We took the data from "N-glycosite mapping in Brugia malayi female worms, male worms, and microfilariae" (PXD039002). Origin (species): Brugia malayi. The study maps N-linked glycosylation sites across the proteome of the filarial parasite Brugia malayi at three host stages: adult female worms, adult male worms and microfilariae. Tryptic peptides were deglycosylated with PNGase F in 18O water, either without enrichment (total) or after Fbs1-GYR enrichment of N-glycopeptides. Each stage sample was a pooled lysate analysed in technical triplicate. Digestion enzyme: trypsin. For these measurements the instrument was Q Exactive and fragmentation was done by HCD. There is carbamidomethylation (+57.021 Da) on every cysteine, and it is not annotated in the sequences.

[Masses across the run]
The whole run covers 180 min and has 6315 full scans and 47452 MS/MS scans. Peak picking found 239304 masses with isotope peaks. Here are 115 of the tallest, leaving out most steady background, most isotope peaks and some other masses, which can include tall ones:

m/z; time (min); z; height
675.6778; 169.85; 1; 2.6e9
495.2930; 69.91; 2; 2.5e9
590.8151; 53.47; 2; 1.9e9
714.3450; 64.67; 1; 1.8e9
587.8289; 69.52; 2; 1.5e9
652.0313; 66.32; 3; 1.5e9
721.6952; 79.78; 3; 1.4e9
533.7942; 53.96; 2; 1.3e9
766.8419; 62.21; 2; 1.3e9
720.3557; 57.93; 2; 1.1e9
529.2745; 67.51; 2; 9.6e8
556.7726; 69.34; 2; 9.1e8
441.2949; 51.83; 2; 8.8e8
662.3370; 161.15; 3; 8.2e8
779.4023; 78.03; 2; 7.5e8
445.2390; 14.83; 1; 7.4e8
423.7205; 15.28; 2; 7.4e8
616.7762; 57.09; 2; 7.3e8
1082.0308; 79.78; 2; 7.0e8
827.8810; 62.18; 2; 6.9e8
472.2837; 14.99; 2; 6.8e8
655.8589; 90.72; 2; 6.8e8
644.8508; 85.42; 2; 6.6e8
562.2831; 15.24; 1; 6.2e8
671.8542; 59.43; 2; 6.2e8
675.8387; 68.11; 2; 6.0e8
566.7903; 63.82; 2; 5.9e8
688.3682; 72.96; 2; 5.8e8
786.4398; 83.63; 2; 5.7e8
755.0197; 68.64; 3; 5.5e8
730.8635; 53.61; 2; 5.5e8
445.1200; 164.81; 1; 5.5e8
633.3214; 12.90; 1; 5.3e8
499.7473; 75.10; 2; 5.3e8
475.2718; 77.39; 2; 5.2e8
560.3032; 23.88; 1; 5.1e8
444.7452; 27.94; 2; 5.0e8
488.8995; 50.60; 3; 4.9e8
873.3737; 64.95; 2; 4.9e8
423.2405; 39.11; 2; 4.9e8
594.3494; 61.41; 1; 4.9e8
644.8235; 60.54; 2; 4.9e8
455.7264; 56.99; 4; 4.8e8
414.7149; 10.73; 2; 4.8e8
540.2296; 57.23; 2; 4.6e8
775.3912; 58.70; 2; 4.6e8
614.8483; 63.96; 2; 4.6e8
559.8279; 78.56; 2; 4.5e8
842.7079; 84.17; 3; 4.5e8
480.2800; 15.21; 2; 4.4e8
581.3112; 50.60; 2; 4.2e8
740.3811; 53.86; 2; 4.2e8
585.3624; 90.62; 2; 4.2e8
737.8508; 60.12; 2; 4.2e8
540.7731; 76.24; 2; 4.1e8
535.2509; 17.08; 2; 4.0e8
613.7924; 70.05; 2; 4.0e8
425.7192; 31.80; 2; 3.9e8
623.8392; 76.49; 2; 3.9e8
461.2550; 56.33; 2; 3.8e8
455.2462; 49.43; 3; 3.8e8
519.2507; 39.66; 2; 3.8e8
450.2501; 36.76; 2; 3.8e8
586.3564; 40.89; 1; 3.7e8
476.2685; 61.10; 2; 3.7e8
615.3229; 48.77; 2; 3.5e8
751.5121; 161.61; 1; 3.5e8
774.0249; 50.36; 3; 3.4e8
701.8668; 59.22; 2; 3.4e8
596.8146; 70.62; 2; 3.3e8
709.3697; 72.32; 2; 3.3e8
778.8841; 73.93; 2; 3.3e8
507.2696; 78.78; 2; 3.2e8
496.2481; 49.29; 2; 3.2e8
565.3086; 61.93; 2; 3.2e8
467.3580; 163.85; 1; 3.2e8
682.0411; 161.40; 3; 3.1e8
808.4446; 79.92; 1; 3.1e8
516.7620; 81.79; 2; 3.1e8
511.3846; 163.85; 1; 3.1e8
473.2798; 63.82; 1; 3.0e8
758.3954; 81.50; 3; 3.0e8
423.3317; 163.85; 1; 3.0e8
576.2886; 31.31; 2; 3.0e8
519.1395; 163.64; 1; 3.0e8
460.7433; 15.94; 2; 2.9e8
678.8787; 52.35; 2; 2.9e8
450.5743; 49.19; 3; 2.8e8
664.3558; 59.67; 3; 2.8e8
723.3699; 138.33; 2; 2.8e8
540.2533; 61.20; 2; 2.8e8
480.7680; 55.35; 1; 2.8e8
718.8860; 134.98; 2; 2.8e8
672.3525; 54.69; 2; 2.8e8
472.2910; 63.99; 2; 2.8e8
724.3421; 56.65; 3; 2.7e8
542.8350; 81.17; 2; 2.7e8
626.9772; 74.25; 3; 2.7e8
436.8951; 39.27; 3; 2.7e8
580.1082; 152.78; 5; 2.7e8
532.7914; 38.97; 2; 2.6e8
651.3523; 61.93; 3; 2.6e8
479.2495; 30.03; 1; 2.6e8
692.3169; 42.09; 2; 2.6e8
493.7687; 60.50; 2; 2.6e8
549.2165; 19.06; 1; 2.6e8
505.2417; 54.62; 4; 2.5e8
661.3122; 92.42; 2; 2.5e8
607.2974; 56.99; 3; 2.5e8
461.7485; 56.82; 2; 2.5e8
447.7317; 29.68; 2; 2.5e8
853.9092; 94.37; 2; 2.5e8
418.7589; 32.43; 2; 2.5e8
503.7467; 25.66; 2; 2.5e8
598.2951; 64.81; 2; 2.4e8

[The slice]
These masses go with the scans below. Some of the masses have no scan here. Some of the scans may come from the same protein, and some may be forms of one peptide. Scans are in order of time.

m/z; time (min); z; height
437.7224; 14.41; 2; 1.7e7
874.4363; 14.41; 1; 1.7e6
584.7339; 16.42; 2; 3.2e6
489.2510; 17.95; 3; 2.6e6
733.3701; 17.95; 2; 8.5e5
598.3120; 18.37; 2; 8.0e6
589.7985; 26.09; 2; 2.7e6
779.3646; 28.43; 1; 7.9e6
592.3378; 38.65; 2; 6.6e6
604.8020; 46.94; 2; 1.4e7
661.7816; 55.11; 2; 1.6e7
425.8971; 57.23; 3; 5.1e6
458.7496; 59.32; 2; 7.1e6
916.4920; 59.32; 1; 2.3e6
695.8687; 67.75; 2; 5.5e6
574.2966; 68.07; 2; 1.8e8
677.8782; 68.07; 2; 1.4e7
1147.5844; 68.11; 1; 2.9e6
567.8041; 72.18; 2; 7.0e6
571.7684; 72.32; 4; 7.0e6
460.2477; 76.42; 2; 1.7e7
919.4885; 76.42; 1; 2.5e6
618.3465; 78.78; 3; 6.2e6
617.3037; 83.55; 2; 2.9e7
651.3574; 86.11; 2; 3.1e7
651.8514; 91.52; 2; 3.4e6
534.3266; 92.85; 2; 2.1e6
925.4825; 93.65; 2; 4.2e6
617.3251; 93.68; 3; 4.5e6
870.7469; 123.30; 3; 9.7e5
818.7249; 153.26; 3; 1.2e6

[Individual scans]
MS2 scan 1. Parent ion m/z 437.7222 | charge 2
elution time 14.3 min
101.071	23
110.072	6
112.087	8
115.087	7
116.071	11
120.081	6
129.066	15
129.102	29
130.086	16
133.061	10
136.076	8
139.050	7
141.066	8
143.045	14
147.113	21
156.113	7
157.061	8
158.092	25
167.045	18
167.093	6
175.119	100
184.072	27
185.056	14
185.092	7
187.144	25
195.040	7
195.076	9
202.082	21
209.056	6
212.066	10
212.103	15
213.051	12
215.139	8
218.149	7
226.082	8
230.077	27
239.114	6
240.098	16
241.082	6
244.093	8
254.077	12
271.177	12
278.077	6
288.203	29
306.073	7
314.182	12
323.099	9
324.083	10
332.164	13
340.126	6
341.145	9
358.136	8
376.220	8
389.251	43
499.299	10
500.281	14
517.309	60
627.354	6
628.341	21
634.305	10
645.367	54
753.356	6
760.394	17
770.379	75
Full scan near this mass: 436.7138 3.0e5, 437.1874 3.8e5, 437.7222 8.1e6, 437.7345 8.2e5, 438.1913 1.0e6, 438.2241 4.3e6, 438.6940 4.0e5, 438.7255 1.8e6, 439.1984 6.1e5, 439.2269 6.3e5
Best match: NDQQTIR
Confidence: 99%
From: Bm9534 (bma-rho-1.2, A0A0K0JZL9)
Matched peaks: 101.07 (Q immonium) | 112.09 (R-NH3 immonium) | 158.09 (y1-NH3) | 175.12 (y1) | 187.14 (internal-TI-CO) | 202.08 (a2) | 212.07 (b2-H2O) | 213.05 (b2-NH3) | 215.14 (internal-TI) | 230.08 (b2) | 244.09 (internal-DQ) | 271.18 (y2-NH3) | 288.20 (y2) | 314.18 (y5-H2O++) | 340.13 (b3-H2O) | 358.14 (b3) | 389.25 (y3) | 499.30 (y4-H2O) | 500.28 (y4-NH3) | 517.31 (y4) | 627.35 (y5-H2O) | 628.34 (y5-NH3) | 645.37 (y5) | 760.39 (y6)

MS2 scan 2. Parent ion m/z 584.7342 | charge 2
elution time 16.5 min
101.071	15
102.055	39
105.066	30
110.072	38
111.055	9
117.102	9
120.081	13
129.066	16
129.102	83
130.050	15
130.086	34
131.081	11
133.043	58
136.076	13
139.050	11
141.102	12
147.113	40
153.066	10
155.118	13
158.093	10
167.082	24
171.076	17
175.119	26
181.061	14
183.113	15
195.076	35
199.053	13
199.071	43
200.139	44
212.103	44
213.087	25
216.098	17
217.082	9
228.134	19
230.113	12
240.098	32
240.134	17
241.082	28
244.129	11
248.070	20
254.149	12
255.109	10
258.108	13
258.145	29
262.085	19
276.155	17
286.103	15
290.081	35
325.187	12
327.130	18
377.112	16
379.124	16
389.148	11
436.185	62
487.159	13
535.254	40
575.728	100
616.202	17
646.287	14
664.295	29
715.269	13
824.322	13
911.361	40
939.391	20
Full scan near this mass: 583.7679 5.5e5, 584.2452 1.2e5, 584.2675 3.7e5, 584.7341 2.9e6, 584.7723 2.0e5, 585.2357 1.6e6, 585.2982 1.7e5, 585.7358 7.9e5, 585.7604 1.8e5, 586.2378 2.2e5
Best match: QESCEVCEK
Confidence: 99%
From: Mesencephalic astrocyte-derived neurotrophic factor homolog (bma-manf-1, A0A0H5SHT3)
Matched peaks: 101.07 (a1) | 102.06 (E immonium) | 129.10 (y1-H2O) | 130.09 (y1-NH3) | 133.04 (C(cam) immonium) | 147.11 (y1) | 230.11 (a2) | 240.10 (b2-H2O) | 241.08 (b2-NH3) | 258.11 (b2) | 258.15 (y2-H2O) | 276.16 (y2) | 327.13 (b3-H2O) | 377.11 (internal-ESC) | 389.15 (internal-CEV) | 436.19 (y3) | 487.16 (b4-H2O) | 535.25 (y4) | 575.73 (parent-H2O++) | 616.20 (b5-H2O) | 646.29 (y5-H2O) | 664.30 (y5) | 715.27 (b6-H2O) | 824.32 (y6) | 911.36 (y7)

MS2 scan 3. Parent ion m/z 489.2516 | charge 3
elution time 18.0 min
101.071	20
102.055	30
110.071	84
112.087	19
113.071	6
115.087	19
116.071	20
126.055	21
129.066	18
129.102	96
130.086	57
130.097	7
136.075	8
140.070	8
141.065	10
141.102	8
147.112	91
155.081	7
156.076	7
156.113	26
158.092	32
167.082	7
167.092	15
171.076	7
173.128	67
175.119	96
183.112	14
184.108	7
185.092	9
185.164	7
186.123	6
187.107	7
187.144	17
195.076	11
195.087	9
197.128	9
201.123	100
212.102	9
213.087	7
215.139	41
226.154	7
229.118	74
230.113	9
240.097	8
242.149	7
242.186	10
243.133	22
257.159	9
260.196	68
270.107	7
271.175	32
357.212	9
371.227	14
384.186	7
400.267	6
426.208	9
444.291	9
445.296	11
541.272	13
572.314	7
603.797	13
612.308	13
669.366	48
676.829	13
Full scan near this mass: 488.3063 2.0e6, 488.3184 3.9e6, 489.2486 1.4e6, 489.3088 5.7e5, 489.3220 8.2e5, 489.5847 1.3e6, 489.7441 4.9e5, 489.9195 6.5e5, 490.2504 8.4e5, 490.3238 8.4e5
Best match: IEQTSTHPGDRPK
Confidence: 99%
From: Peptidyl-prolyl cis-trans isomerase (bma-cyn-5, A0A0J9XM43)
Matched peaks: 101.07 (Q immonium) | 102.06 (E immonium) | 110.07 (H immonium) | 112.09 (R-NH3 immonium) | 129.10 (y1-H2O) | 130.09 (y1-NH3) | 147.11 (y1) | 215.14 (a2) | 226.15 (y2-H2O) | 243.13 (b2) | 270.11 (internal-PGD) | 400.27 (y3) | 426.21 (internal-PGDR) | 572.31 (y5) | 603.80 (y11-NH3++) | 612.31 (y11++) | 669.37 (y6) | 676.83 (y12++)

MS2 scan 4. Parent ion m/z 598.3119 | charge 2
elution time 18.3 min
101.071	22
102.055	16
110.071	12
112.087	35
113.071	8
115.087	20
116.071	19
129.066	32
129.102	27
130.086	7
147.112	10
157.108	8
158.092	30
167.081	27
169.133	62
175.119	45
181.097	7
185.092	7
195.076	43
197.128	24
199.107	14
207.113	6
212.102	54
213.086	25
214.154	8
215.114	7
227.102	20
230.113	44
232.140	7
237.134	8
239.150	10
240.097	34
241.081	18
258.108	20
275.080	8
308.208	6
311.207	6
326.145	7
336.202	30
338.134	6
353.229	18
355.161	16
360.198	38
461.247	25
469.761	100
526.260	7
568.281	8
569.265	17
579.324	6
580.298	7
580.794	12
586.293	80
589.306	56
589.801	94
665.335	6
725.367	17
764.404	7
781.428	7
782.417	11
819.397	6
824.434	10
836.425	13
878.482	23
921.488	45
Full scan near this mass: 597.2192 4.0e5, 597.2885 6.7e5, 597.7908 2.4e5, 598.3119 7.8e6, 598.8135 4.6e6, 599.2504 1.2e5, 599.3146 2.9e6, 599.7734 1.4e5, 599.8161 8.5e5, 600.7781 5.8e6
Best match: QEPVRPEQGR
Confidence: 99%
From: Bm9534 (bma-rho-1.2, A0A0K0JZL9)
Matched peaks: 101.07 (a1) | 102.06 (E immonium) | 112.09 (R-NH3 immonium) | 157.11 (y1-H2O) | 158.09 (y1-NH3) | 169.13 (internal-PV-CO) | 175.12 (y1) | 197.13 (internal-PV) | 199.11 (internal-EP-CO) | 215.11 (y2-NH3) | 227.10 (internal-EP) | 230.11 (a2) | 232.14 (y2) | 240.10 (b2-H2O) | 241.08 (b2-NH3) | 258.11 (b2) | 338.13 (b3-NH3) | 353.23 (internal-PVR) | 355.16 (b3) | 360.20 (y3) | 461.25 (y8-NH3++) | 469.76 (y8++) | 568.28 (y5-H2O) | 569.27 (y5-NH3) | 579.32 (internal-PVRPE) | 586.29 (y5) | 589.31 (parent-H2O++) | 589.80 (parent-NH3++) | 725.37 (y6-NH3) | 819.40 (b7-NH3) | 824.43 (y7-NH3) | 836.43 (b7) | 921.49 (y8-NH3)

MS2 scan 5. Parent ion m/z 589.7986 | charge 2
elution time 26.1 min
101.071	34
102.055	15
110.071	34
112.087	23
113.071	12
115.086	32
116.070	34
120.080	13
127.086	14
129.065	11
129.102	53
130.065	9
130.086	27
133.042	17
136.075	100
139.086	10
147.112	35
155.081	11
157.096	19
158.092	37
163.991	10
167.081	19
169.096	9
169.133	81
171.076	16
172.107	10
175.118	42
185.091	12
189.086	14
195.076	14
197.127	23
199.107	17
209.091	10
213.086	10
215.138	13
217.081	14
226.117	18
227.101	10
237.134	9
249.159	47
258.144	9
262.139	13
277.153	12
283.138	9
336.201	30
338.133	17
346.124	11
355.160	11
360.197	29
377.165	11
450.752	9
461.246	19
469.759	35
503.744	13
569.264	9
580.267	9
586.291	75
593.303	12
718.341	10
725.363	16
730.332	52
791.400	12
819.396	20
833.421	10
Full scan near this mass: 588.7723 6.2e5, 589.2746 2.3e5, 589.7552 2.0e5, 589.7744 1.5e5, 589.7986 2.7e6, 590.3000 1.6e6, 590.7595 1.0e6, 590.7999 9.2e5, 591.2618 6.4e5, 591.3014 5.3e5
Compared with scan 4, the neutral mass is about 17.03 Da lighter. Recurring here: scan 4's y1, y3, y5 and y8++. Shifted by that mass: that scan's b3 to 338.13, b7 to 819.40.
Best match: (pyro)-QEPVRPEQGR
Confidence: 95%
From: Bm9534 (bma-rho-1.2, A0A0K0JZL9)
Matched peaks: 101.07 (Q immonium) | 102.06 (E immonium) | 112.09 (R-NH3 immonium) | 158.09 (y1-NH3) | 175.12 (y1) | 213.09 (a2) | 338.13 (b3) | 355.16 (internal-PEQ) | 360.20 (y3) | 461.25 (y8-NH3++) | 469.76 (y8++) | 569.26 (y5-NH3) | 586.29 (y5) | 593.30 (b5) | 725.36 (y6-NH3) | 791.40 (a7) | 819.40 (b7)

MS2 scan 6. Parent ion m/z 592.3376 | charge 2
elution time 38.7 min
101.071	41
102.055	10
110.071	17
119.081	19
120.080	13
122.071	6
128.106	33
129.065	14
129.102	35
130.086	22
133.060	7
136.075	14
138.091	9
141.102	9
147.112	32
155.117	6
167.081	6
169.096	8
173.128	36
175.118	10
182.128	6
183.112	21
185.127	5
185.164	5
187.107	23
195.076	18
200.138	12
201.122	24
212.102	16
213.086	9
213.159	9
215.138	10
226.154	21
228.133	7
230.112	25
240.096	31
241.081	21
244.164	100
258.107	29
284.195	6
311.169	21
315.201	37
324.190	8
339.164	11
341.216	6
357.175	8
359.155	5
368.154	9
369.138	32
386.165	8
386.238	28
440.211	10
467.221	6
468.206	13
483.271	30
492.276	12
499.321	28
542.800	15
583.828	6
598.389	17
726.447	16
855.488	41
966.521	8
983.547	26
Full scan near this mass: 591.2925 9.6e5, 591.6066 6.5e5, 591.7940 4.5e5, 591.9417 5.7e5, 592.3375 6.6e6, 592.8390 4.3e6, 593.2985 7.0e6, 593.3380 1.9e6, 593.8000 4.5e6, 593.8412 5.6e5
Best match: VTQEQVLAAPK
Confidence: 99%
From: Elongation of very long chain fatty acids protein (Bma-elo-1, A0A1I9GCL3)
Matched peaks: 101.07 (Q immonium) | 102.06 (E immonium) | 129.10 (y1-H2O) | 130.09 (y1-NH3) | 141.10 (internal-AP-CO) | 147.11 (y1) | 169.10 (internal-AP) | 173.13 (a2) | 183.11 (b2-H2O) | 185.13 (internal-LA) | 185.16 (internal-VL-CO) | 200.14 (internal-QV-CO) | 201.12 (b2) | 212.10 (internal-TQ-H2O) | 213.16 (internal-VL) | 226.15 (y2-H2O) | 228.13 (internal-QV) | 230.11 (internal-TQ) | 240.10 (internal-QE-H2O) | 244.16 (y2) | 258.11 (internal-QE) | 284.20 (internal-VLA) | 311.17 (b3-H2O) | 315.20 (y3) | 339.16 (internal-EQV-H2O) | 341.22 (internal-QVL) | 357.18 (internal-EQV) | 359.16 (internal-TQE) | 368.15 (internal-QEQ-H2O) | 386.17 (internal-QEQ) | 386.24 (y4) | 440.21 (b4-H2O) | 483.27 (y9-H2O++) | 492.28 (y9++) | 499.32 (y5) | 542.80 (y10++) | 598.39 (y6) | 726.45 (y7) | 855.49 (y8) | 966.52 (y9-NH3) | 983.55 (y9)

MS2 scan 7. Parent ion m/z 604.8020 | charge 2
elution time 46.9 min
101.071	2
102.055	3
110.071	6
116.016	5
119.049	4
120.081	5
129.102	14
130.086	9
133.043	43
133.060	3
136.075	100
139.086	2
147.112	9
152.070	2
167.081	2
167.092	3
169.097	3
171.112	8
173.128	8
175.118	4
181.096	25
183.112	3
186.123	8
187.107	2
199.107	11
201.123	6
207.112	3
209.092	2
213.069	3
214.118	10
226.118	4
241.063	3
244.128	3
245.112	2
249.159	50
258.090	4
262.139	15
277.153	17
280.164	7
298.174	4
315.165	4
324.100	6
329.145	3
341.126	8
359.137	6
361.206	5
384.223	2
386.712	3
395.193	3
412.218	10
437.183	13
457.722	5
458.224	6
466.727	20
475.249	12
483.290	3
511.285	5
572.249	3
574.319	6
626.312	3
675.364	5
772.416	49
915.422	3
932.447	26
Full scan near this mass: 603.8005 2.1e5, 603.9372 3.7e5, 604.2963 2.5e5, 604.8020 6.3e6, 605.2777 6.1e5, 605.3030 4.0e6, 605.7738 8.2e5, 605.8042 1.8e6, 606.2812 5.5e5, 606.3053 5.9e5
Best match: LYCPTVNVDK
Confidence: 99%
From: Large ribosomal subunit protein uL15 (Bm13898, A0A0K0IZF4)
Matched peaks: 129.10 (y1-H2O) | 130.09 (y1-NH3) | 133.04 (C(cam) immonium) | 136.08 (Y immonium) | 147.11 (y1) | 171.11 (internal-PT-CO) | 173.13 (internal-TV-CO) | 181.10 (internal-PT-H2O) | 183.11 (internal-TV-H2O) | 186.12 (internal-VN-CO) | 199.11 (internal-PT) | 201.12 (internal-TV) | 214.12 (internal-VN) | 244.13 (y2-H2O) | 245.11 (y2-NH3) | 249.16 (a2) | 258.09 (internal-CP) | 262.14 (y2) | 277.15 (b2) | 280.16 (internal-PTV-H2O) | 298.17 (internal-PTV) | 315.17 (internal-TVN) | 324.10 (internal-YC) | 329.15 (internal-NVD) | 341.13 (internal-CPT-H2O) | 359.14 (internal-CPT) | 361.21 (y3) | 386.71 (y7++) | 412.22 (internal-PTVN) | 437.18 (b3) | 457.72 (y8-H2O++) | 458.22 (y4-NH3) | 466.73 (y8++) | 475.25 (y4) | 511.29 (internal-PTVNV) | 574.32 (y5) | 626.31 (internal-PTVNVD) | 675.36 (y6) | 772.42 (y7) | 915.42 (y8-NH3) | 932.45 (y8)

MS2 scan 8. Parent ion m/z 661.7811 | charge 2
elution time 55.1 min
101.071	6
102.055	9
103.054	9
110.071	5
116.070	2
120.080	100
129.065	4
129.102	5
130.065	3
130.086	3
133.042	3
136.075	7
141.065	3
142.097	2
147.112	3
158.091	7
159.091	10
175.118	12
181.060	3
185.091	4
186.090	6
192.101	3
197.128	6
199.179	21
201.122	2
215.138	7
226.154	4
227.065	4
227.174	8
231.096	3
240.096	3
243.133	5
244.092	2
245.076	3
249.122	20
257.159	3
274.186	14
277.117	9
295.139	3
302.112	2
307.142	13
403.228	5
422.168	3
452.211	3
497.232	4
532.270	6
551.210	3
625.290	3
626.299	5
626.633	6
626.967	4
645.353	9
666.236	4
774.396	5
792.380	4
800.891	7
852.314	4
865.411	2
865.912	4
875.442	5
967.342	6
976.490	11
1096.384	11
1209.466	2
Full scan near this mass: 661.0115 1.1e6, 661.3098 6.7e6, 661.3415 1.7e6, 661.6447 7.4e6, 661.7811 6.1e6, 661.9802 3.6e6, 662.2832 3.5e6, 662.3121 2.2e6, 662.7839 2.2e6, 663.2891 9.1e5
Best match: ILEDWDEDCK
Confidence: 99%
From: Mesencephalic astrocyte-derived neurotrophic factor homolog (bma-manf-1, A0A0H5SHT3)
Matched peaks: 102.06 (E immonium) | 129.10 (y1-H2O) | 130.09 (y1-NH3) | 133.04 (C(cam) immonium) | 147.11 (y1) | 159.09 (W immonium) | 199.18 (a2) | 227.17 (b2) | 307.14 (y2) | 422.17 (y3) | 551.21 (y4) | 666.24 (y5) | 852.31 (y6) | 967.34 (y7) | 1096.38 (y8) | 1209.47 (y9)

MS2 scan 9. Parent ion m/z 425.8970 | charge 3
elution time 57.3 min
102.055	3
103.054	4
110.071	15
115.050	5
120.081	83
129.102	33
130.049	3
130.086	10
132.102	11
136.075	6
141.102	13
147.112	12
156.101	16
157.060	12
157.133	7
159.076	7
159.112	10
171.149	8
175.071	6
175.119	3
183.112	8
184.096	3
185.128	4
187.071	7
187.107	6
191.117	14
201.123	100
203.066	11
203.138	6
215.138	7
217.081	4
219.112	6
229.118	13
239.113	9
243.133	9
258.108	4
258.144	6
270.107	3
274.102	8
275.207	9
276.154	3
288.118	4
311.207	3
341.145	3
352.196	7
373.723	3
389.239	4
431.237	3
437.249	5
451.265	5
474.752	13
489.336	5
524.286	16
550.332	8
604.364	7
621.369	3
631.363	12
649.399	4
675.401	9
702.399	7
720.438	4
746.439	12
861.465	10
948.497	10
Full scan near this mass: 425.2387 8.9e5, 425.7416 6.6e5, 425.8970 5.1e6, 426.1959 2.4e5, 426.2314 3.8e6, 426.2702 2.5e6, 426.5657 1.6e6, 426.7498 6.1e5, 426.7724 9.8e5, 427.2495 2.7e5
Best match: DIVSDAADTIKK
Confidence: 99%
From: Bm8877 (Bm8877, A0A0H5S2K4)
Matched peaks: 129.10 (y1-H2O) | 130.09 (y1-NH3) | 147.11 (y1) | 201.12 (a2) | 229.12 (b2) | 258.11 (internal-DAA) | 270.11 (internal-ADT-H2O) | 274.10 (internal-SDA) | 275.21 (y2) | 288.12 (internal-ADT) | 373.72 (y7++) | 431.24 (y8++) | 474.75 (y9++) | 489.34 (y4) | 524.29 (y10++) | 604.36 (y5) | 675.40 (y6) | 746.44 (y7) | 861.47 (y8) | 948.50 (y9)

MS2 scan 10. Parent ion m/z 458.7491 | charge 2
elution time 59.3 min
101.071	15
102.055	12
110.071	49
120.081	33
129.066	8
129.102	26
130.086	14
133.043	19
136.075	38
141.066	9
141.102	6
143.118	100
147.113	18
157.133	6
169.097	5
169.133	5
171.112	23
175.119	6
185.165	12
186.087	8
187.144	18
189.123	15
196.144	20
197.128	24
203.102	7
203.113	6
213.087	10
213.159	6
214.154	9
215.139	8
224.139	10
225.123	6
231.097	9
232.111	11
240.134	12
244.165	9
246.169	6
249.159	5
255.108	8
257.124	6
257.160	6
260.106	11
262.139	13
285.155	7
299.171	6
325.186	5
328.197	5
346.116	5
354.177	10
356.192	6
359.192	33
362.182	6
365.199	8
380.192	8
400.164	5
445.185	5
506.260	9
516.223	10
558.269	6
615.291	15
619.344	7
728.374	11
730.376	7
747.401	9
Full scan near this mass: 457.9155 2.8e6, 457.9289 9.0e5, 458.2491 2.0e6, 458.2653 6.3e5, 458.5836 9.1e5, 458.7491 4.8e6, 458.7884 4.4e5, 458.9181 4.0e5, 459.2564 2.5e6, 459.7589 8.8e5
Best match: AVGGACVLVA
Confidence: 99%
From: Large ribosomal subunit protein uL15 (Bm13898, A0A0K0IZF4)
Matched peaks: 133.04 (C(cam) immonium) | 143.12 (a2) | 171.11 (b2) | 186.09 (internal-GGA) | 189.12 (y2) | 257.16 (a4) | 285.16 (b4) | 328.20 (a5) | 346.12 (internal-GGAC) | 356.19 (b5) | 516.22 (b6) | 615.29 (b7) | 728.37 (b8)

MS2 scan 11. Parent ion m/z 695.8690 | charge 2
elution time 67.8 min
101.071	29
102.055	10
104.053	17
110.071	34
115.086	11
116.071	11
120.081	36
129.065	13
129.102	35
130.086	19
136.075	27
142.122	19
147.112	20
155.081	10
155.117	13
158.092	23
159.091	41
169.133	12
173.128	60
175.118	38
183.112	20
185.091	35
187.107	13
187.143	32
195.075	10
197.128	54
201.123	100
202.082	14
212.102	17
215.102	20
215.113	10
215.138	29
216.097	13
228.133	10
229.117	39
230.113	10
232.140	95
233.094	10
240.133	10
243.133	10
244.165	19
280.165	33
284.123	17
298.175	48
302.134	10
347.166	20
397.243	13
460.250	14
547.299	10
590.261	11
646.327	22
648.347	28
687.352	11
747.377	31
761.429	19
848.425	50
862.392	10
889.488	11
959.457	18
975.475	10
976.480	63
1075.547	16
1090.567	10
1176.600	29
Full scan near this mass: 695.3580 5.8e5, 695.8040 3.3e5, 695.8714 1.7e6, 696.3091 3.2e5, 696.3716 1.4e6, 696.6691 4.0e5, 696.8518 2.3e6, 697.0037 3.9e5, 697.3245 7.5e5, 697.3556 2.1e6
Best match: ITTVQTTWLDGR
Confidence: 99%
From: Peptidyl-prolyl cis-trans isomerase (bma-cyn-5, A0A0J9XM43)
Matched peaks: 101.07 (Q immonium) | 158.09 (y1-NH3) | 159.09 (W immonium) | 173.13 (internal-TV-CO) | 175.12 (y1) | 183.11 (internal-TV-H2O) | 187.14 (a2) | 197.13 (b2-H2O) | 201.12 (internal-TV) | 212.10 (internal-QT-H2O) | 215.11 (y2-NH3) | 215.14 (b2) | 228.13 (internal-VQ) | 229.12 (internal-LD) | 230.11 (internal-QT) | 232.14 (y2) | 298.18 (b3-H2O) | 347.17 (y3) | 397.24 (b4-H2O) | 460.25 (y4) | 646.33 (y5) | 687.35 (parent-NH3++) | 747.38 (y6) | 848.43 (y7) | 959.46 (y8-NH3) | 976.48 (y8) | 1075.55 (y9) | 1176.60 (y10)

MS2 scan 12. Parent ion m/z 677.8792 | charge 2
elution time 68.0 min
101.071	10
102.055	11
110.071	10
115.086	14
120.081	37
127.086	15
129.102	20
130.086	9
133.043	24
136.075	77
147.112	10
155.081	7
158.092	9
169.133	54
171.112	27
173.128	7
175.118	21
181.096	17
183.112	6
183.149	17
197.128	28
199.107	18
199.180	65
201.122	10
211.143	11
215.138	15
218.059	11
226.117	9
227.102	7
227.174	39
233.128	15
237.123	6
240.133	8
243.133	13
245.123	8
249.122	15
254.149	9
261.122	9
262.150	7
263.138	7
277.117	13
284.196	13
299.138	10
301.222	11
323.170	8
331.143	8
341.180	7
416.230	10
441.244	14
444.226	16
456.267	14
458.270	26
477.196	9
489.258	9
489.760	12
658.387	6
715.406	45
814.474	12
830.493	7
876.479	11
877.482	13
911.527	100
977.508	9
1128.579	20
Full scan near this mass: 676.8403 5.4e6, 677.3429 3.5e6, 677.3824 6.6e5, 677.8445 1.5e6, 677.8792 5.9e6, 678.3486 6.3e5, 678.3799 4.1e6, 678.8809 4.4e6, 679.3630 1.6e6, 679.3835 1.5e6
Best match: LLGCPVGSLPVSR
Confidence: 99%
From: Bm5712, isoform a (Bm5712, A0A0J9Y643)
Matched peaks: 133.04 (C(cam) immonium) | 158.09 (y1-NH3) | 175.12 (y1) | 199.18 (a2) | 227.17 (b2) | 245.12 (y2-NH3) | 254.15 (internal-PVG) | 262.15 (y2) | 284.20 (b3) | 331.14 (internal-LGC) | 341.18 (internal-PVGS) | 416.23 (a4) | 441.24 (y4-NH3) | 444.23 (b4) | 456.27 (y9++) | 458.27 (y4) | 658.39 (y6) | 715.41 (y7) | 814.47 (y8) | 911.53 (y9) | 1128.58 (y11)

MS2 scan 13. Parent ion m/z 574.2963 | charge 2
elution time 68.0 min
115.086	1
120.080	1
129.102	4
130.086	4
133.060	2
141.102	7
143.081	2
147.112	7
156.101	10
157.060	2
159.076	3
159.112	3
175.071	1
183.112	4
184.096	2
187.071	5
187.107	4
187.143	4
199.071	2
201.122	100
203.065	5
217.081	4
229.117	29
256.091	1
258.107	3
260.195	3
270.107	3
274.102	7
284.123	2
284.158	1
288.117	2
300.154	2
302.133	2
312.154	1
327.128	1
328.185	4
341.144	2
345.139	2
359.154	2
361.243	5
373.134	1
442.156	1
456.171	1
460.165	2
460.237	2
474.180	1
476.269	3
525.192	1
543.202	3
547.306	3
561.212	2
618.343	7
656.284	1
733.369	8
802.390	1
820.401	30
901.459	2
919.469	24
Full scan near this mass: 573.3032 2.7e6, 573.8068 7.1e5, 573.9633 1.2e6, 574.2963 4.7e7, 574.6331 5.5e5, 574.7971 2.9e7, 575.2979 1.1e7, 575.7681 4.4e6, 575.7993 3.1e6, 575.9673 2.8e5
Against scan 9, the neutral mass is about 128.09 Da lighter. Recurring here: that scan's b2 and y1. Moved by the same mass: scan 9's y4 to 361.24 (y3 here), y5 to 476.27 (y4 here), y6 to 547.31 (y5 here), y7 to 618.34 (y6 here), y8 to 733.37 (y7 here).
Best match: DIVSDAADTIK
Confidence: 99%
From: Bm8877 (Bm8877, A0A0H5S2K4)
Matched peaks: 115.09 (internal-AA-CO) | 129.10 (y1-H2O) | 130.09 (y1-NH3) | 143.08 (internal-AA) | 147.11 (y1) | 159.08 (internal-DA-CO) | 159.11 (internal-VS-CO) | 175.07 (internal-SD-CO) | 187.07 (internal-DA) | 187.11 (internal-VS) | 199.07 (internal-DT-H2O) | 201.12 (a2) | 203.07 (internal-SD) | 217.08 (internal-DT) | 229.12 (b2) | 256.09 (internal-SDA-H2O) | 258.11 (internal-DAA) | 260.20 (y2) | 270.11 (internal-ADT-H2O) | 274.10 (internal-SDA) | 284.12 (internal-VSD-H2O) | 288.12 (internal-ADT) | 302.13 (internal-VSD) | 328.19 (b3) | 345.14 (internal-SDAA) | 359.15 (internal-AADT) | 361.24 (y3) | 373.13 (internal-DAAD) | 460.24 (y9++) | 476.27 (y4) | 547.31 (y5) | 618.34 (y6) | 733.37 (y7) | 802.39 (y8-H2O) | 820.40 (y8) | 901.46 (y9-H2O) | 919.47 (y9)

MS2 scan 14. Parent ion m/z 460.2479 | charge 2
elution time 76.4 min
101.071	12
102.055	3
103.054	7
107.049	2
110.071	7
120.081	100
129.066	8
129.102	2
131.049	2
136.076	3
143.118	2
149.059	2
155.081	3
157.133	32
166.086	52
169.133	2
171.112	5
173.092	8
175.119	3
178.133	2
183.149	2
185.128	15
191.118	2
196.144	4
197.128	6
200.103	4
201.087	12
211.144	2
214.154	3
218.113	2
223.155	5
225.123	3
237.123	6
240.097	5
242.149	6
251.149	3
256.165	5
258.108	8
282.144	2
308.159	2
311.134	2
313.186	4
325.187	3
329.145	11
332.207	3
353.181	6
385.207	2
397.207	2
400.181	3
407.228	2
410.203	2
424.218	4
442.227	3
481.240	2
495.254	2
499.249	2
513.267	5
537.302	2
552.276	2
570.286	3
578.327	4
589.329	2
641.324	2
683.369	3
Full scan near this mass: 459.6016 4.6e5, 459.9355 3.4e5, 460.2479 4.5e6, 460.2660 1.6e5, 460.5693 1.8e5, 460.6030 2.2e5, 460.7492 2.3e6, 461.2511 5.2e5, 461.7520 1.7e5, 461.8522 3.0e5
Best match: AIAEQIGAF
Confidence: 98%
From: Bm9534 (bma-rho-1.2, A0A0K0JZL9)
Matched peaks: 101.07 (Q immonium) | 102.06 (E immonium) | 120.08 (F immonium) | 129.07 (internal-GA) | 143.12 (internal-IG-CO) | 157.13 (a2) | 166.09 (y1) | 171.11 (internal-IG) | 173.09 (internal-AE-CO) | 185.13 (b2) | 201.09 (internal-AE) | 214.15 (internal-QI-CO) | 237.12 (y2) | 240.10 (internal-EQ-H2O) | 242.15 (internal-QI) | 256.17 (b3) | 258.11 (internal-EQ) | 311.13 (internal-AEQ-H2O) | 329.15 (internal-AEQ) | 385.21 (b4) | 407.23 (y4) | 442.23 (internal-IAEQ) | 495.25 (b5-H2O) | 513.27 (b5) | 683.37 (b7)

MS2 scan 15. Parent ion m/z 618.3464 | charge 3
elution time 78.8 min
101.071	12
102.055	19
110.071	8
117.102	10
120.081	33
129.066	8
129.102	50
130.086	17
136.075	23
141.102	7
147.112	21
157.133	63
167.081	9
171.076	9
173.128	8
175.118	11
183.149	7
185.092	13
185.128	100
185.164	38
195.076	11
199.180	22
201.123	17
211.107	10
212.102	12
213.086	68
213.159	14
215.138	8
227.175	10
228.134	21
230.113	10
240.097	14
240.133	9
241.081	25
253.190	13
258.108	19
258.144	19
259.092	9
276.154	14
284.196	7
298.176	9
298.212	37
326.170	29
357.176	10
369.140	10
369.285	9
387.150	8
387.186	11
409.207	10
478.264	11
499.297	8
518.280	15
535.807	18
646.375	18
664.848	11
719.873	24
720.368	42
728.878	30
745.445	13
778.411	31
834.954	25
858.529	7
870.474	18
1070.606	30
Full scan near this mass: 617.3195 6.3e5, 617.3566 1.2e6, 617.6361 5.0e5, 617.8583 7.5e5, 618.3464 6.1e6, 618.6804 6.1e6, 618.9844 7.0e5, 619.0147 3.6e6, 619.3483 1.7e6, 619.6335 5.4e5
Best match: IALVQEEPDIVKLEEK
Confidence: 99%
From: Bm2529 (Bm2529, A0A0J9Y8S4)
Matched peaks: 101.07 (Q immonium) | 102.06 (E immonium) | 129.10 (y1-H2O) | 130.09 (y1-NH3) | 147.11 (y1) | 157.13 (a2) | 185.09 (internal-PD-CO) | 185.13 (b2) | 185.16 (internal-LV-CO) | 213.09 (internal-PD) | 213.16 (internal-LV) | 228.13 (internal-VQ) | 230.11 (internal-QE-CO) | 240.10 (internal-QE-H2O) | 241.08 (internal-EE-H2O) | 258.11 (internal-QE) | 258.14 (y2-H2O) | 259.09 (internal-EE) | 276.15 (y2) | 284.20 (internal-ALV) | 298.21 (b3) | 326.17 (internal-PDI) | 357.18 (internal-VQE) | 369.14 (internal-QEE-H2O) | 387.15 (internal-QEE) | 387.19 (y3-H2O) | 518.28 (y4) | 535.81 (y9++) | 646.38 (y5) | 664.85 (y11++) | 719.87 (y12-H2O++) | 720.37 (y12-NH3++) | 728.88 (y12++) | 745.45 (y6) | 778.41 (y13++) | 834.95 (y14++) | 858.53 (y7) | 870.47 (y15++) | 1070.61 (y9)

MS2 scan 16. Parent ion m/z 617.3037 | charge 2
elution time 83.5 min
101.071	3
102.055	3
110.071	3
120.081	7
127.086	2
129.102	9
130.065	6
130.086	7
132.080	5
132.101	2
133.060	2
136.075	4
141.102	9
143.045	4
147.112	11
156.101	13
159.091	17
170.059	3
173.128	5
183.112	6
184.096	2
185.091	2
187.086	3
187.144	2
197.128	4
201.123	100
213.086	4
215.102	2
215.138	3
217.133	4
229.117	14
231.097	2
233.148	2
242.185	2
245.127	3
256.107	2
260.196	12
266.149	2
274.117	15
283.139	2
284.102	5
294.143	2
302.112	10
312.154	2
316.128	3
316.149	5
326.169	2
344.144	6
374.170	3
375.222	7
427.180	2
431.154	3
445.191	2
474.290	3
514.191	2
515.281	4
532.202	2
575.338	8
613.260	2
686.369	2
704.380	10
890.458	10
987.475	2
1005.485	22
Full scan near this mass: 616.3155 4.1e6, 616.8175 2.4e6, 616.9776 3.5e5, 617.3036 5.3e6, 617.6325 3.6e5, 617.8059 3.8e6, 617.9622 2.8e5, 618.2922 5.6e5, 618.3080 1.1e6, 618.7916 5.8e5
Best match: DIDWETVDLK
Confidence: 99%
From: Mesencephalic astrocyte-derived neurotrophic factor homolog (bma-manf-1, A0A0H5SHT3)
Matched peaks: 102.06 (E immonium) | 129.10 (y1-H2O) | 130.09 (y1-NH3) | 147.11 (y1) | 159.09 (W immonium) | 201.12 (a2) | 213.09 (internal-ET-H2O) | 215.10 (internal-VD) | 229.12 (b2) | 231.10 (internal-ET) | 242.19 (y2-H2O) | 260.20 (y2) | 274.12 (internal-DW-CO) | 302.11 (internal-DW) | 316.13 (internal-WE) | 316.15 (a3) | 344.14 (b3) | 375.22 (y3) | 431.15 (internal-DWE) | 445.19 (internal-ETVD) | 474.29 (y4) | 532.20 (internal-DWET) | 575.34 (y5) | 686.37 (y6-H2O) | 704.38 (y6) | 890.46 (y7) | 987.48 (y8-H2O) | 1005.49 (y8)

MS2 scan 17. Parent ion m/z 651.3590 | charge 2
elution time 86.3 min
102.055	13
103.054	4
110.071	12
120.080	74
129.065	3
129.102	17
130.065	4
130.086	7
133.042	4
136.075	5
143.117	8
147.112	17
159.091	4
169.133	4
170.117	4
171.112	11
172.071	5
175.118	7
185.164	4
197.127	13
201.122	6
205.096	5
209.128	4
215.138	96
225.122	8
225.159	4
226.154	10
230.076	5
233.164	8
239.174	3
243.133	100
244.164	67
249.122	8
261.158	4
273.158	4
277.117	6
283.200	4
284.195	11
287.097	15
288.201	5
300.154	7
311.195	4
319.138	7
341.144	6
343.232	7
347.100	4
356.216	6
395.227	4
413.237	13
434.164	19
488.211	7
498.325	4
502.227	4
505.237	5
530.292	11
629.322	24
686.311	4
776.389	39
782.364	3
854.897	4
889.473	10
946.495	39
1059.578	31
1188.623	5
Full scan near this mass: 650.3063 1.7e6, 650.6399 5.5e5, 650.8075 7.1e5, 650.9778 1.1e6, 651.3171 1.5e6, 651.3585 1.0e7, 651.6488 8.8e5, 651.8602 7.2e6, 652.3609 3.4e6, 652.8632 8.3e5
Best match: IEIGLFGNDVPK
Confidence: 99%
From: Peptidyl-prolyl cis-trans isomerase (bma-cyn-5, A0A0J9XM43)
Matched peaks: 102.06 (E immonium) | 120.08 (F immonium) | 129.10 (y1-H2O) | 130.09 (y1-NH3) | 143.12 (internal-IG-CO) | 147.11 (y1) | 169.13 (internal-VP-CO) | 171.11 (internal-IG) | 172.07 (internal-GN) | 197.13 (internal-VP) | 205.10 (internal-FG) | 215.14 (a2) | 225.12 (b2-H2O) | 226.15 (y2-H2O) | 230.08 (internal-ND) | 233.16 (internal-LF-CO) | 243.13 (b2) | 244.16 (y2) | 261.16 (internal-LF) | 284.20 (internal-IGL) | 287.10 (internal-GND) | 300.15 (internal-EIG) | 319.14 (internal-FGN) | 343.23 (y3) | 356.22 (b3) | 395.23 (b4-H2O) | 413.24 (b4) | 434.16 (internal-FGND) | 530.29 (y10++) | 629.32 (y6) | 776.39 (y7) | 889.47 (y8) | 946.50 (y9) | 1059.58 (y10) | 1188.62 (y11)

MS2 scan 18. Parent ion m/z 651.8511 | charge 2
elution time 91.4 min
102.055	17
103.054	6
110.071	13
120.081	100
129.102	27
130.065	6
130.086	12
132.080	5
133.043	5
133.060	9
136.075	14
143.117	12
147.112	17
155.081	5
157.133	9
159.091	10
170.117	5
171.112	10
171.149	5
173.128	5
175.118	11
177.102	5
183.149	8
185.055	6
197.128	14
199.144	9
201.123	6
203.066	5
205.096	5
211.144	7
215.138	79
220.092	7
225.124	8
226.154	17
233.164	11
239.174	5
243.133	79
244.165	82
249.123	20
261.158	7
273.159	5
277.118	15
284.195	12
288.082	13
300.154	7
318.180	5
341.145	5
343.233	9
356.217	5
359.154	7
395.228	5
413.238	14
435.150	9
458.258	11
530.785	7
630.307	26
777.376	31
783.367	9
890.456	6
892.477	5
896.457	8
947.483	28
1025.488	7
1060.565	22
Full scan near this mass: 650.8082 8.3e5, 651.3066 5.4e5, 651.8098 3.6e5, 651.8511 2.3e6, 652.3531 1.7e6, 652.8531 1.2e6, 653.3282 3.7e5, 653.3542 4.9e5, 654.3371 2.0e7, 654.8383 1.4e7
Against scan 17, the neutral mass is about 0.98 Da heavier. Recurring here: scan 17's b2, b3, b4, y1, y2 and y3. Shifted by that mass: scan 17's y6 to 630.31, y7 to 777.38, y8 to 890.46, y9 to 947.48, y10 to 1060.57.
Best match: IEIGLFGN(deam)DVPK
Confidence: 98%
From: Peptidyl-prolyl cis-trans isomerase (bma-cyn-5, A0A0J9XM43)
Matched peaks: 102.06 (E immonium) | 120.08 (F immonium) | 129.10 (y1-H2O) | 130.09 (y1-NH3) | 143.12 (internal-IG-CO) | 147.11 (y1) | 171.11 (internal-IG) | 177.10 (internal-FG-CO) | 197.13 (internal-VP) | 205.10 (internal-FG) | 215.14 (a2) | 225.12 (b2-H2O) | 226.15 (y2-H2O) | 233.16 (internal-LF-CO) | 243.13 (b2) | 244.17 (y2) | 261.16 (internal-LF) | 284.20 (internal-IGL) | 288.08 (internal-GN(deam)D) | 300.15 (internal-EIG) | 318.18 (internal-GLF) | 343.23 (y3) | 356.22 (b3) | 395.23 (b4-H2O) | 413.24 (b4) | 435.15 (internal-FGN(deam)D) | 458.26 (y4) | 530.79 (y10++) | 630.31 (y6) | 777.38 (y7) | 890.46 (y8) | 947.48 (y9) | 1060.57 (y10)

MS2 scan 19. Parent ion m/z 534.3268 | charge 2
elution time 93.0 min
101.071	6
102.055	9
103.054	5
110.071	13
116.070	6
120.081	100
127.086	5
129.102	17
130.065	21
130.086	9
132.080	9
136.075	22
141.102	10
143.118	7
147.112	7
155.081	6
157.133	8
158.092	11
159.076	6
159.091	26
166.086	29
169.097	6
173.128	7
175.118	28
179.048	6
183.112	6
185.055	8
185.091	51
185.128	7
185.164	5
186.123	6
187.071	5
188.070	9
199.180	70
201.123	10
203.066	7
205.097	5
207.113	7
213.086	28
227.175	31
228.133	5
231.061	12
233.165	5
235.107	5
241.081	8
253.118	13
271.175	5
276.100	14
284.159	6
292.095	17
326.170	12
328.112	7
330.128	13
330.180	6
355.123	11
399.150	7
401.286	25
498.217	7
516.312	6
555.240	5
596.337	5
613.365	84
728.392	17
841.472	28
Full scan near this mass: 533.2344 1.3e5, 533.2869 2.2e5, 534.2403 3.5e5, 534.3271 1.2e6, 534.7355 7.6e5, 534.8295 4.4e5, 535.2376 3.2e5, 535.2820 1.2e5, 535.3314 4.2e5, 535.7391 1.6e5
Best match: LLLDPDLLR
Confidence: 99%
From: Histone acetyltransferase (Bma-mys-2, A0A5S6PNL6)
Matched peaks: 158.09 (y1-NH3) | 175.12 (y1) | 199.18 (a2) | 227.18 (b2) | 271.18 (y2-NH3) | 326.17 (internal-LDP) | 328.11 (internal-DPD) | 401.29 (y3) | 516.31 (y4) | 596.34 (y5-NH3) | 613.37 (y5) | 728.39 (y6) | 841.47 (y7)

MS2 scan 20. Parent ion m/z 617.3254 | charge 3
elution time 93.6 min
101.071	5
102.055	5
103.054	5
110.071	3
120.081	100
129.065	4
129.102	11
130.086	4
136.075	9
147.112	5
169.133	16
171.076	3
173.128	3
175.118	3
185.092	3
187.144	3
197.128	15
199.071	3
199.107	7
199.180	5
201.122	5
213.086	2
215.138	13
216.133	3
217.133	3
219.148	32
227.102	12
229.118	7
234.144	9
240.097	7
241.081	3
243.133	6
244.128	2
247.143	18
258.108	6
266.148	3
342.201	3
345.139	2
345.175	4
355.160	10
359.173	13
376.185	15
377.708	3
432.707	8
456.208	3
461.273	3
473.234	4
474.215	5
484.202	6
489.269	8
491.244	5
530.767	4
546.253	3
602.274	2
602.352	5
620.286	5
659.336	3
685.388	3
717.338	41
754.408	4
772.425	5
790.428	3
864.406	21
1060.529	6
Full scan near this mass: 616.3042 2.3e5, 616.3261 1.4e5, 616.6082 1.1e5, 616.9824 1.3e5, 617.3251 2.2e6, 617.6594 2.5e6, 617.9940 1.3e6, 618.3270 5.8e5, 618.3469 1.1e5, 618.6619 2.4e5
Best match: FVEIITSPVFPEQESK
Confidence: 99%
From: Elongation of very long chain fatty acids protein (Bma-elo-1, A0A1I9GCL3)
Matched peaks: 101.07 (Q immonium) | 102.06 (E immonium) | 120.08 (F immonium) | 129.10 (y1-H2O) | 130.09 (y1-NH3) | 147.11 (y1) | 169.13 (internal-PV-CO) | 185.09 (internal-SP) | 187.14 (internal-IT-CO) | 197.13 (internal-PV) | 199.11 (internal-PE-CO) | 201.12 (internal-VE-CO) | 215.14 (internal-IT) | 216.13 (y2-H2O) | 219.15 (a2) | 227.10 (internal-PE) | 229.12 (internal-VE) | 234.14 (y2) | 240.10 (internal-EQ-H2O) | 243.13 (internal-EI) | 247.14 (b2) | 258.11 (internal-EQ) | 342.20 (internal-VEI) | 345.14 (internal-QES) | 345.18 (y3-H2O) | 355.16 (internal-PEQ) | 359.17 (y6++) | 376.19 (b3) | 432.71 (y7++) | 461.27 (a4) | 473.23 (y4-H2O) | 474.22 (y4-NH3) | 484.20 (internal-PEQE) | 489.27 (b4) | 491.24 (y4) | 530.77 (y9++) | 602.27 (y5-H2O) | 602.35 (b5) | 620.29 (y5) | 685.39 (b6-H2O) | 717.34 (y6) | 772.43 (b7-H2O) | 790.43 (b7) | 864.41 (y7) | 1060.53 (y9)

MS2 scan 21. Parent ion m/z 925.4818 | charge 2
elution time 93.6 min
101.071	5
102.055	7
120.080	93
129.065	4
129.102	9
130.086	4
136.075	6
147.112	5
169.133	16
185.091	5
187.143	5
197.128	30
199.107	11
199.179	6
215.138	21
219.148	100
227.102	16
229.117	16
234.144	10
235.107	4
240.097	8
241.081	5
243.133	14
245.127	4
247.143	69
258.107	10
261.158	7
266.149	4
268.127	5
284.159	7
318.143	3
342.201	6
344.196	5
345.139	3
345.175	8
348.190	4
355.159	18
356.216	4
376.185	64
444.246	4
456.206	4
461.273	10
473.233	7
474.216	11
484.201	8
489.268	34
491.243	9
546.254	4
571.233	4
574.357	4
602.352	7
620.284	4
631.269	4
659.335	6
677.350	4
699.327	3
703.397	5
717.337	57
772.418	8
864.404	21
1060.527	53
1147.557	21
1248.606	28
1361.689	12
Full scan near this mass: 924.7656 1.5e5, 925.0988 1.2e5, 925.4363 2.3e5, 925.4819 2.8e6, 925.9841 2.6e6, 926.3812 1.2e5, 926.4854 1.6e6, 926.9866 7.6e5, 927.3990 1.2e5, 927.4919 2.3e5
Same neutral mass as scan 20, in a different charge state and at about the same time. Recurring here: scan 20's b5, y1, y2, y4, y5, y6, y7 and y9.
Best match: FVEIITSPVFPEQESK
Confidence: 99%
From: Elongation of very long chain fatty acids protein (Bma-elo-1, A0A1I9GCL3)
Matched peaks: 101.07 (Q immonium) | 102.06 (E immonium) | 120.08 (F immonium) | 129.10 (y1-H2O) | 130.09 (y1-NH3) | 147.11 (y1) | 169.13 (internal-PV-CO) | 185.09 (internal-SP) | 187.14 (internal-IT-CO) | 197.13 (internal-PV) | 199.11 (internal-PE-CO) | 215.14 (internal-IT) | 219.15 (a2) | 227.10 (internal-PE) | 229.12 (internal-VE) | 234.14 (y2) | 240.10 (internal-EQ-H2O) | 243.13 (internal-EI) | 245.13 (internal-FP) | 247.14 (b2) | 258.11 (internal-EQ) | 266.15 (internal-SPV-H2O) | 284.16 (internal-SPV) | 342.20 (internal-VEI) | 344.20 (internal-PVF) | 345.14 (internal-QES) | 345.18 (y3-H2O) | 348.19 (a3) | 355.16 (internal-PEQ) | 356.22 (internal-EII) | 376.19 (b3) | 461.27 (a4) | 473.23 (y4-H2O) | 474.22 (y4-NH3) | 484.20 (internal-PEQE) | 489.27 (b4) | 491.24 (y4) | 571.23 (internal-PEQES) | 574.36 (a5) | 602.35 (b5) | 620.28 (y5) | 699.33 (y6-H2O) | 703.40 (b6) | 717.34 (y6) | 772.42 (b7-H2O) | 864.40 (y7) | 1060.53 (y9) | 1147.56 (y10) | 1248.61 (y11) | 1361.69 (y12)

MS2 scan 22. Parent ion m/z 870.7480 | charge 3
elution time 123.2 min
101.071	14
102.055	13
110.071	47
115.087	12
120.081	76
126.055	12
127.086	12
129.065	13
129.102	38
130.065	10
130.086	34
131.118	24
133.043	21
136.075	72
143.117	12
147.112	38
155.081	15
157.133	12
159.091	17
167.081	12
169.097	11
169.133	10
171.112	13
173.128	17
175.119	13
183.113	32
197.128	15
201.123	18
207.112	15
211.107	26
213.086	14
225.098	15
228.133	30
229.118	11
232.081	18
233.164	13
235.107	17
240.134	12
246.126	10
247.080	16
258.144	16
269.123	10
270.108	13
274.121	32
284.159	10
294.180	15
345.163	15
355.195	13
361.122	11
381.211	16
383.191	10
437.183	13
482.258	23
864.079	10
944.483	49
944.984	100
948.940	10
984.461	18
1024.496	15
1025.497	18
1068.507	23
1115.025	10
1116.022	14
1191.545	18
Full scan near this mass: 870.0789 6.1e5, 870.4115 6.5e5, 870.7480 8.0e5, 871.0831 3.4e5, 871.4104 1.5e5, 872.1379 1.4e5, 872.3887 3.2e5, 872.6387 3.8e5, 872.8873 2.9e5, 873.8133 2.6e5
Best match: no confident match

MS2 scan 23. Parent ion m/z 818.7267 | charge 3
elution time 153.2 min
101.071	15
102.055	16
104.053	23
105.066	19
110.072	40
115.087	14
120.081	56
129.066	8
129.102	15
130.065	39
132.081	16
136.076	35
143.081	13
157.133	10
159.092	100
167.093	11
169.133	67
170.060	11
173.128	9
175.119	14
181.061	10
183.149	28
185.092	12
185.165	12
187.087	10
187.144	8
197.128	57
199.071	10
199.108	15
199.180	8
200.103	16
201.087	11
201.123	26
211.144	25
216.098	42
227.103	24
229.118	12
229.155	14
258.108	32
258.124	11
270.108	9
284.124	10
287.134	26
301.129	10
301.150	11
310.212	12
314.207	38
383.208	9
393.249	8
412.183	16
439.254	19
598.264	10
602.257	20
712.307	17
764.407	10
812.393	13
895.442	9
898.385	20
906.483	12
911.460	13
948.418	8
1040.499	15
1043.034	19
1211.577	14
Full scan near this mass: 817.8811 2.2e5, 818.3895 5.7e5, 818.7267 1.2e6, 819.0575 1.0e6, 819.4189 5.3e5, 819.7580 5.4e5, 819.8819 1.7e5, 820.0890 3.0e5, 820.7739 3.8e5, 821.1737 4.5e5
Best match: SQAWEPLVEMAPEGQWNWPVV with an M+1 precursor
Confidence: 90%
From: Bm2529 (Bm2529, A0A0J9Y8S4)
Matched peaks: 101.07 (Q immonium) | 102.06 (E immonium) | 104.05 (M immonium) | 159.09 (W immonium) | 199.07 (b2-NH3) | 216.10 (b2) | 270.11 (b3-NH3) | 284.12 (internal-PEG) | 287.13 (b3) | 310.21 (internal-PLV) | 314.21 (y3) | 383.21 (internal-WPV) | 412.18 (internal-PEGQ) | 439.25 (internal-EPLV) | 598.26 (internal-PEGQW) | 602.26 (b5) | 712.31 (internal-PEGQWN) | 812.39 (b7) | 911.46 (b8) | 1040.50 (b9) | 1211.58 (y10)

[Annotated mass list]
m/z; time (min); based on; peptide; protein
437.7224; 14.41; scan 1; NDQQTIR; bma-rho-1.2
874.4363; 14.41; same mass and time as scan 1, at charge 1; NDQQTIR; bma-rho-1.2
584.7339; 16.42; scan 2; QESCEVCEK; bma-manf-1
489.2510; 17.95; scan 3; IEQTSTHPGDRPK; bma-cyn-5
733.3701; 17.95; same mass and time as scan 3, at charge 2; IEQTSTHPGDRPK; bma-cyn-5
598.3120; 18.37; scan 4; QEPVRPEQGR; bma-rho-1.2
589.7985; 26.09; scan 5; (pyro)-QEPVRPEQGR; bma-rho-1.2
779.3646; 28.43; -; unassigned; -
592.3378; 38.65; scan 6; VTQEQVLAAPK; Bma-elo-1
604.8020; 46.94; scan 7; LYCPTVNVDK; Large ribosomal subunit protein uL15 (A0A0K0IZF4)
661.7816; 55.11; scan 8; ILEDWDEDCK; bma-manf-1
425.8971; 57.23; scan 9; DIVSDAADTIKK; Bm8877 (A0A0H5S2K4)
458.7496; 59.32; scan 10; AVGGACVLVA; Large ribosomal subunit protein uL15 (A0A0K0IZF4)
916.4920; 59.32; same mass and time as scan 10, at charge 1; AVGGACVLVA; Large ribosomal subunit protein uL15 (A0A0K0IZF4)
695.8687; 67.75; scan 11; ITTVQTTWLDGR; bma-cyn-5
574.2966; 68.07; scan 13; DIVSDAADTIK; Bm8877 (A0A0H5S2K4)
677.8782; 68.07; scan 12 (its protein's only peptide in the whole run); LLGCPVGSLPVSR; Bm5712, isoform a (A0A0J9Y643) (rests on one peptide)
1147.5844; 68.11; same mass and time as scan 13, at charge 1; DIVSDAADTIK; Bm8877 (A0A0H5S2K4)
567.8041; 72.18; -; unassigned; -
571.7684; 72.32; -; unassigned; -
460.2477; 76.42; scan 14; AIAEQIGAF; bma-rho-1.2
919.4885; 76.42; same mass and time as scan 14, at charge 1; AIAEQIGAF; bma-rho-1.2
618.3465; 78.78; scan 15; IALVQEEPDIVKLEEK; Bm2529 (A0A0J9Y8S4)
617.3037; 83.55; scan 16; DIDWETVDLK; bma-manf-1
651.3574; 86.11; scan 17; IEIGLFGNDVPK; bma-cyn-5
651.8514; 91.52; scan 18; IEIGLFGN(deam)DVPK; bma-cyn-5
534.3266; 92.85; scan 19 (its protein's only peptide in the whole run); LLLDPDLLR; Bma-mys-2 (rests on one peptide)
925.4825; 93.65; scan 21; FVEIITSPVFPEQESK; Bma-elo-1
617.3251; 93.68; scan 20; FVEIITSPVFPEQESK; Bma-elo-1
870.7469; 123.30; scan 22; unassigned; -
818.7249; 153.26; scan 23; SQAWEPLVEMAPEGQWNWPVV with an M+1 precursor; Bm2529 (A0A0J9Y8S4)

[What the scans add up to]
- Scans 1, 4, 5 and 14: 3 peptides of Bm9534 (bma-rho-1.2, A0A0K0JZL9). These scans cover residues 123-129 and 136-154 of its 192 residues.
- Scans 2, 8 and 16: 3 peptides of Mesencephalic astrocyte-derived neurotrophic factor homolog (bma-manf-1, A0A0H5SHT3). These scans cover residues 42-50, 138-147 and 157-166 of its 190 residues.
- Scans 3, 11, 17 and 18: 3 peptides of Peptidyl-prolyl cis-trans isomerase (bma-cyn-5, A0A0J9XM43). These scans cover residues 45-56, 139-150 and 167-179 of its 204 residues.
- Scans 6, 20 and 21: 2 peptides of Elongation of very long chain fatty acids protein (Bma-elo-1, A0A1I9GCL3). These scans cover residues 64-74 and 80-95 of its 345 residues.
- Scans 7 and 10: 2 peptides of Large ribosomal subunit protein uL15 (Bm13898, A0A0K0IZF4). These scans cover residues 68-77 and 138-147 of its 147 residues.
- Scans 9 and 13: 2 peptides of Bm8877 (Bm8877, A0A0H5S2K4). These scans cover residues 7-18 of its 70 residues.
- Scans 15 and 23: 2 peptides of Bm2529 (Bm2529, A0A0J9Y8S4). These scans cover residues 104-119 and 145-165 of its 165 residues.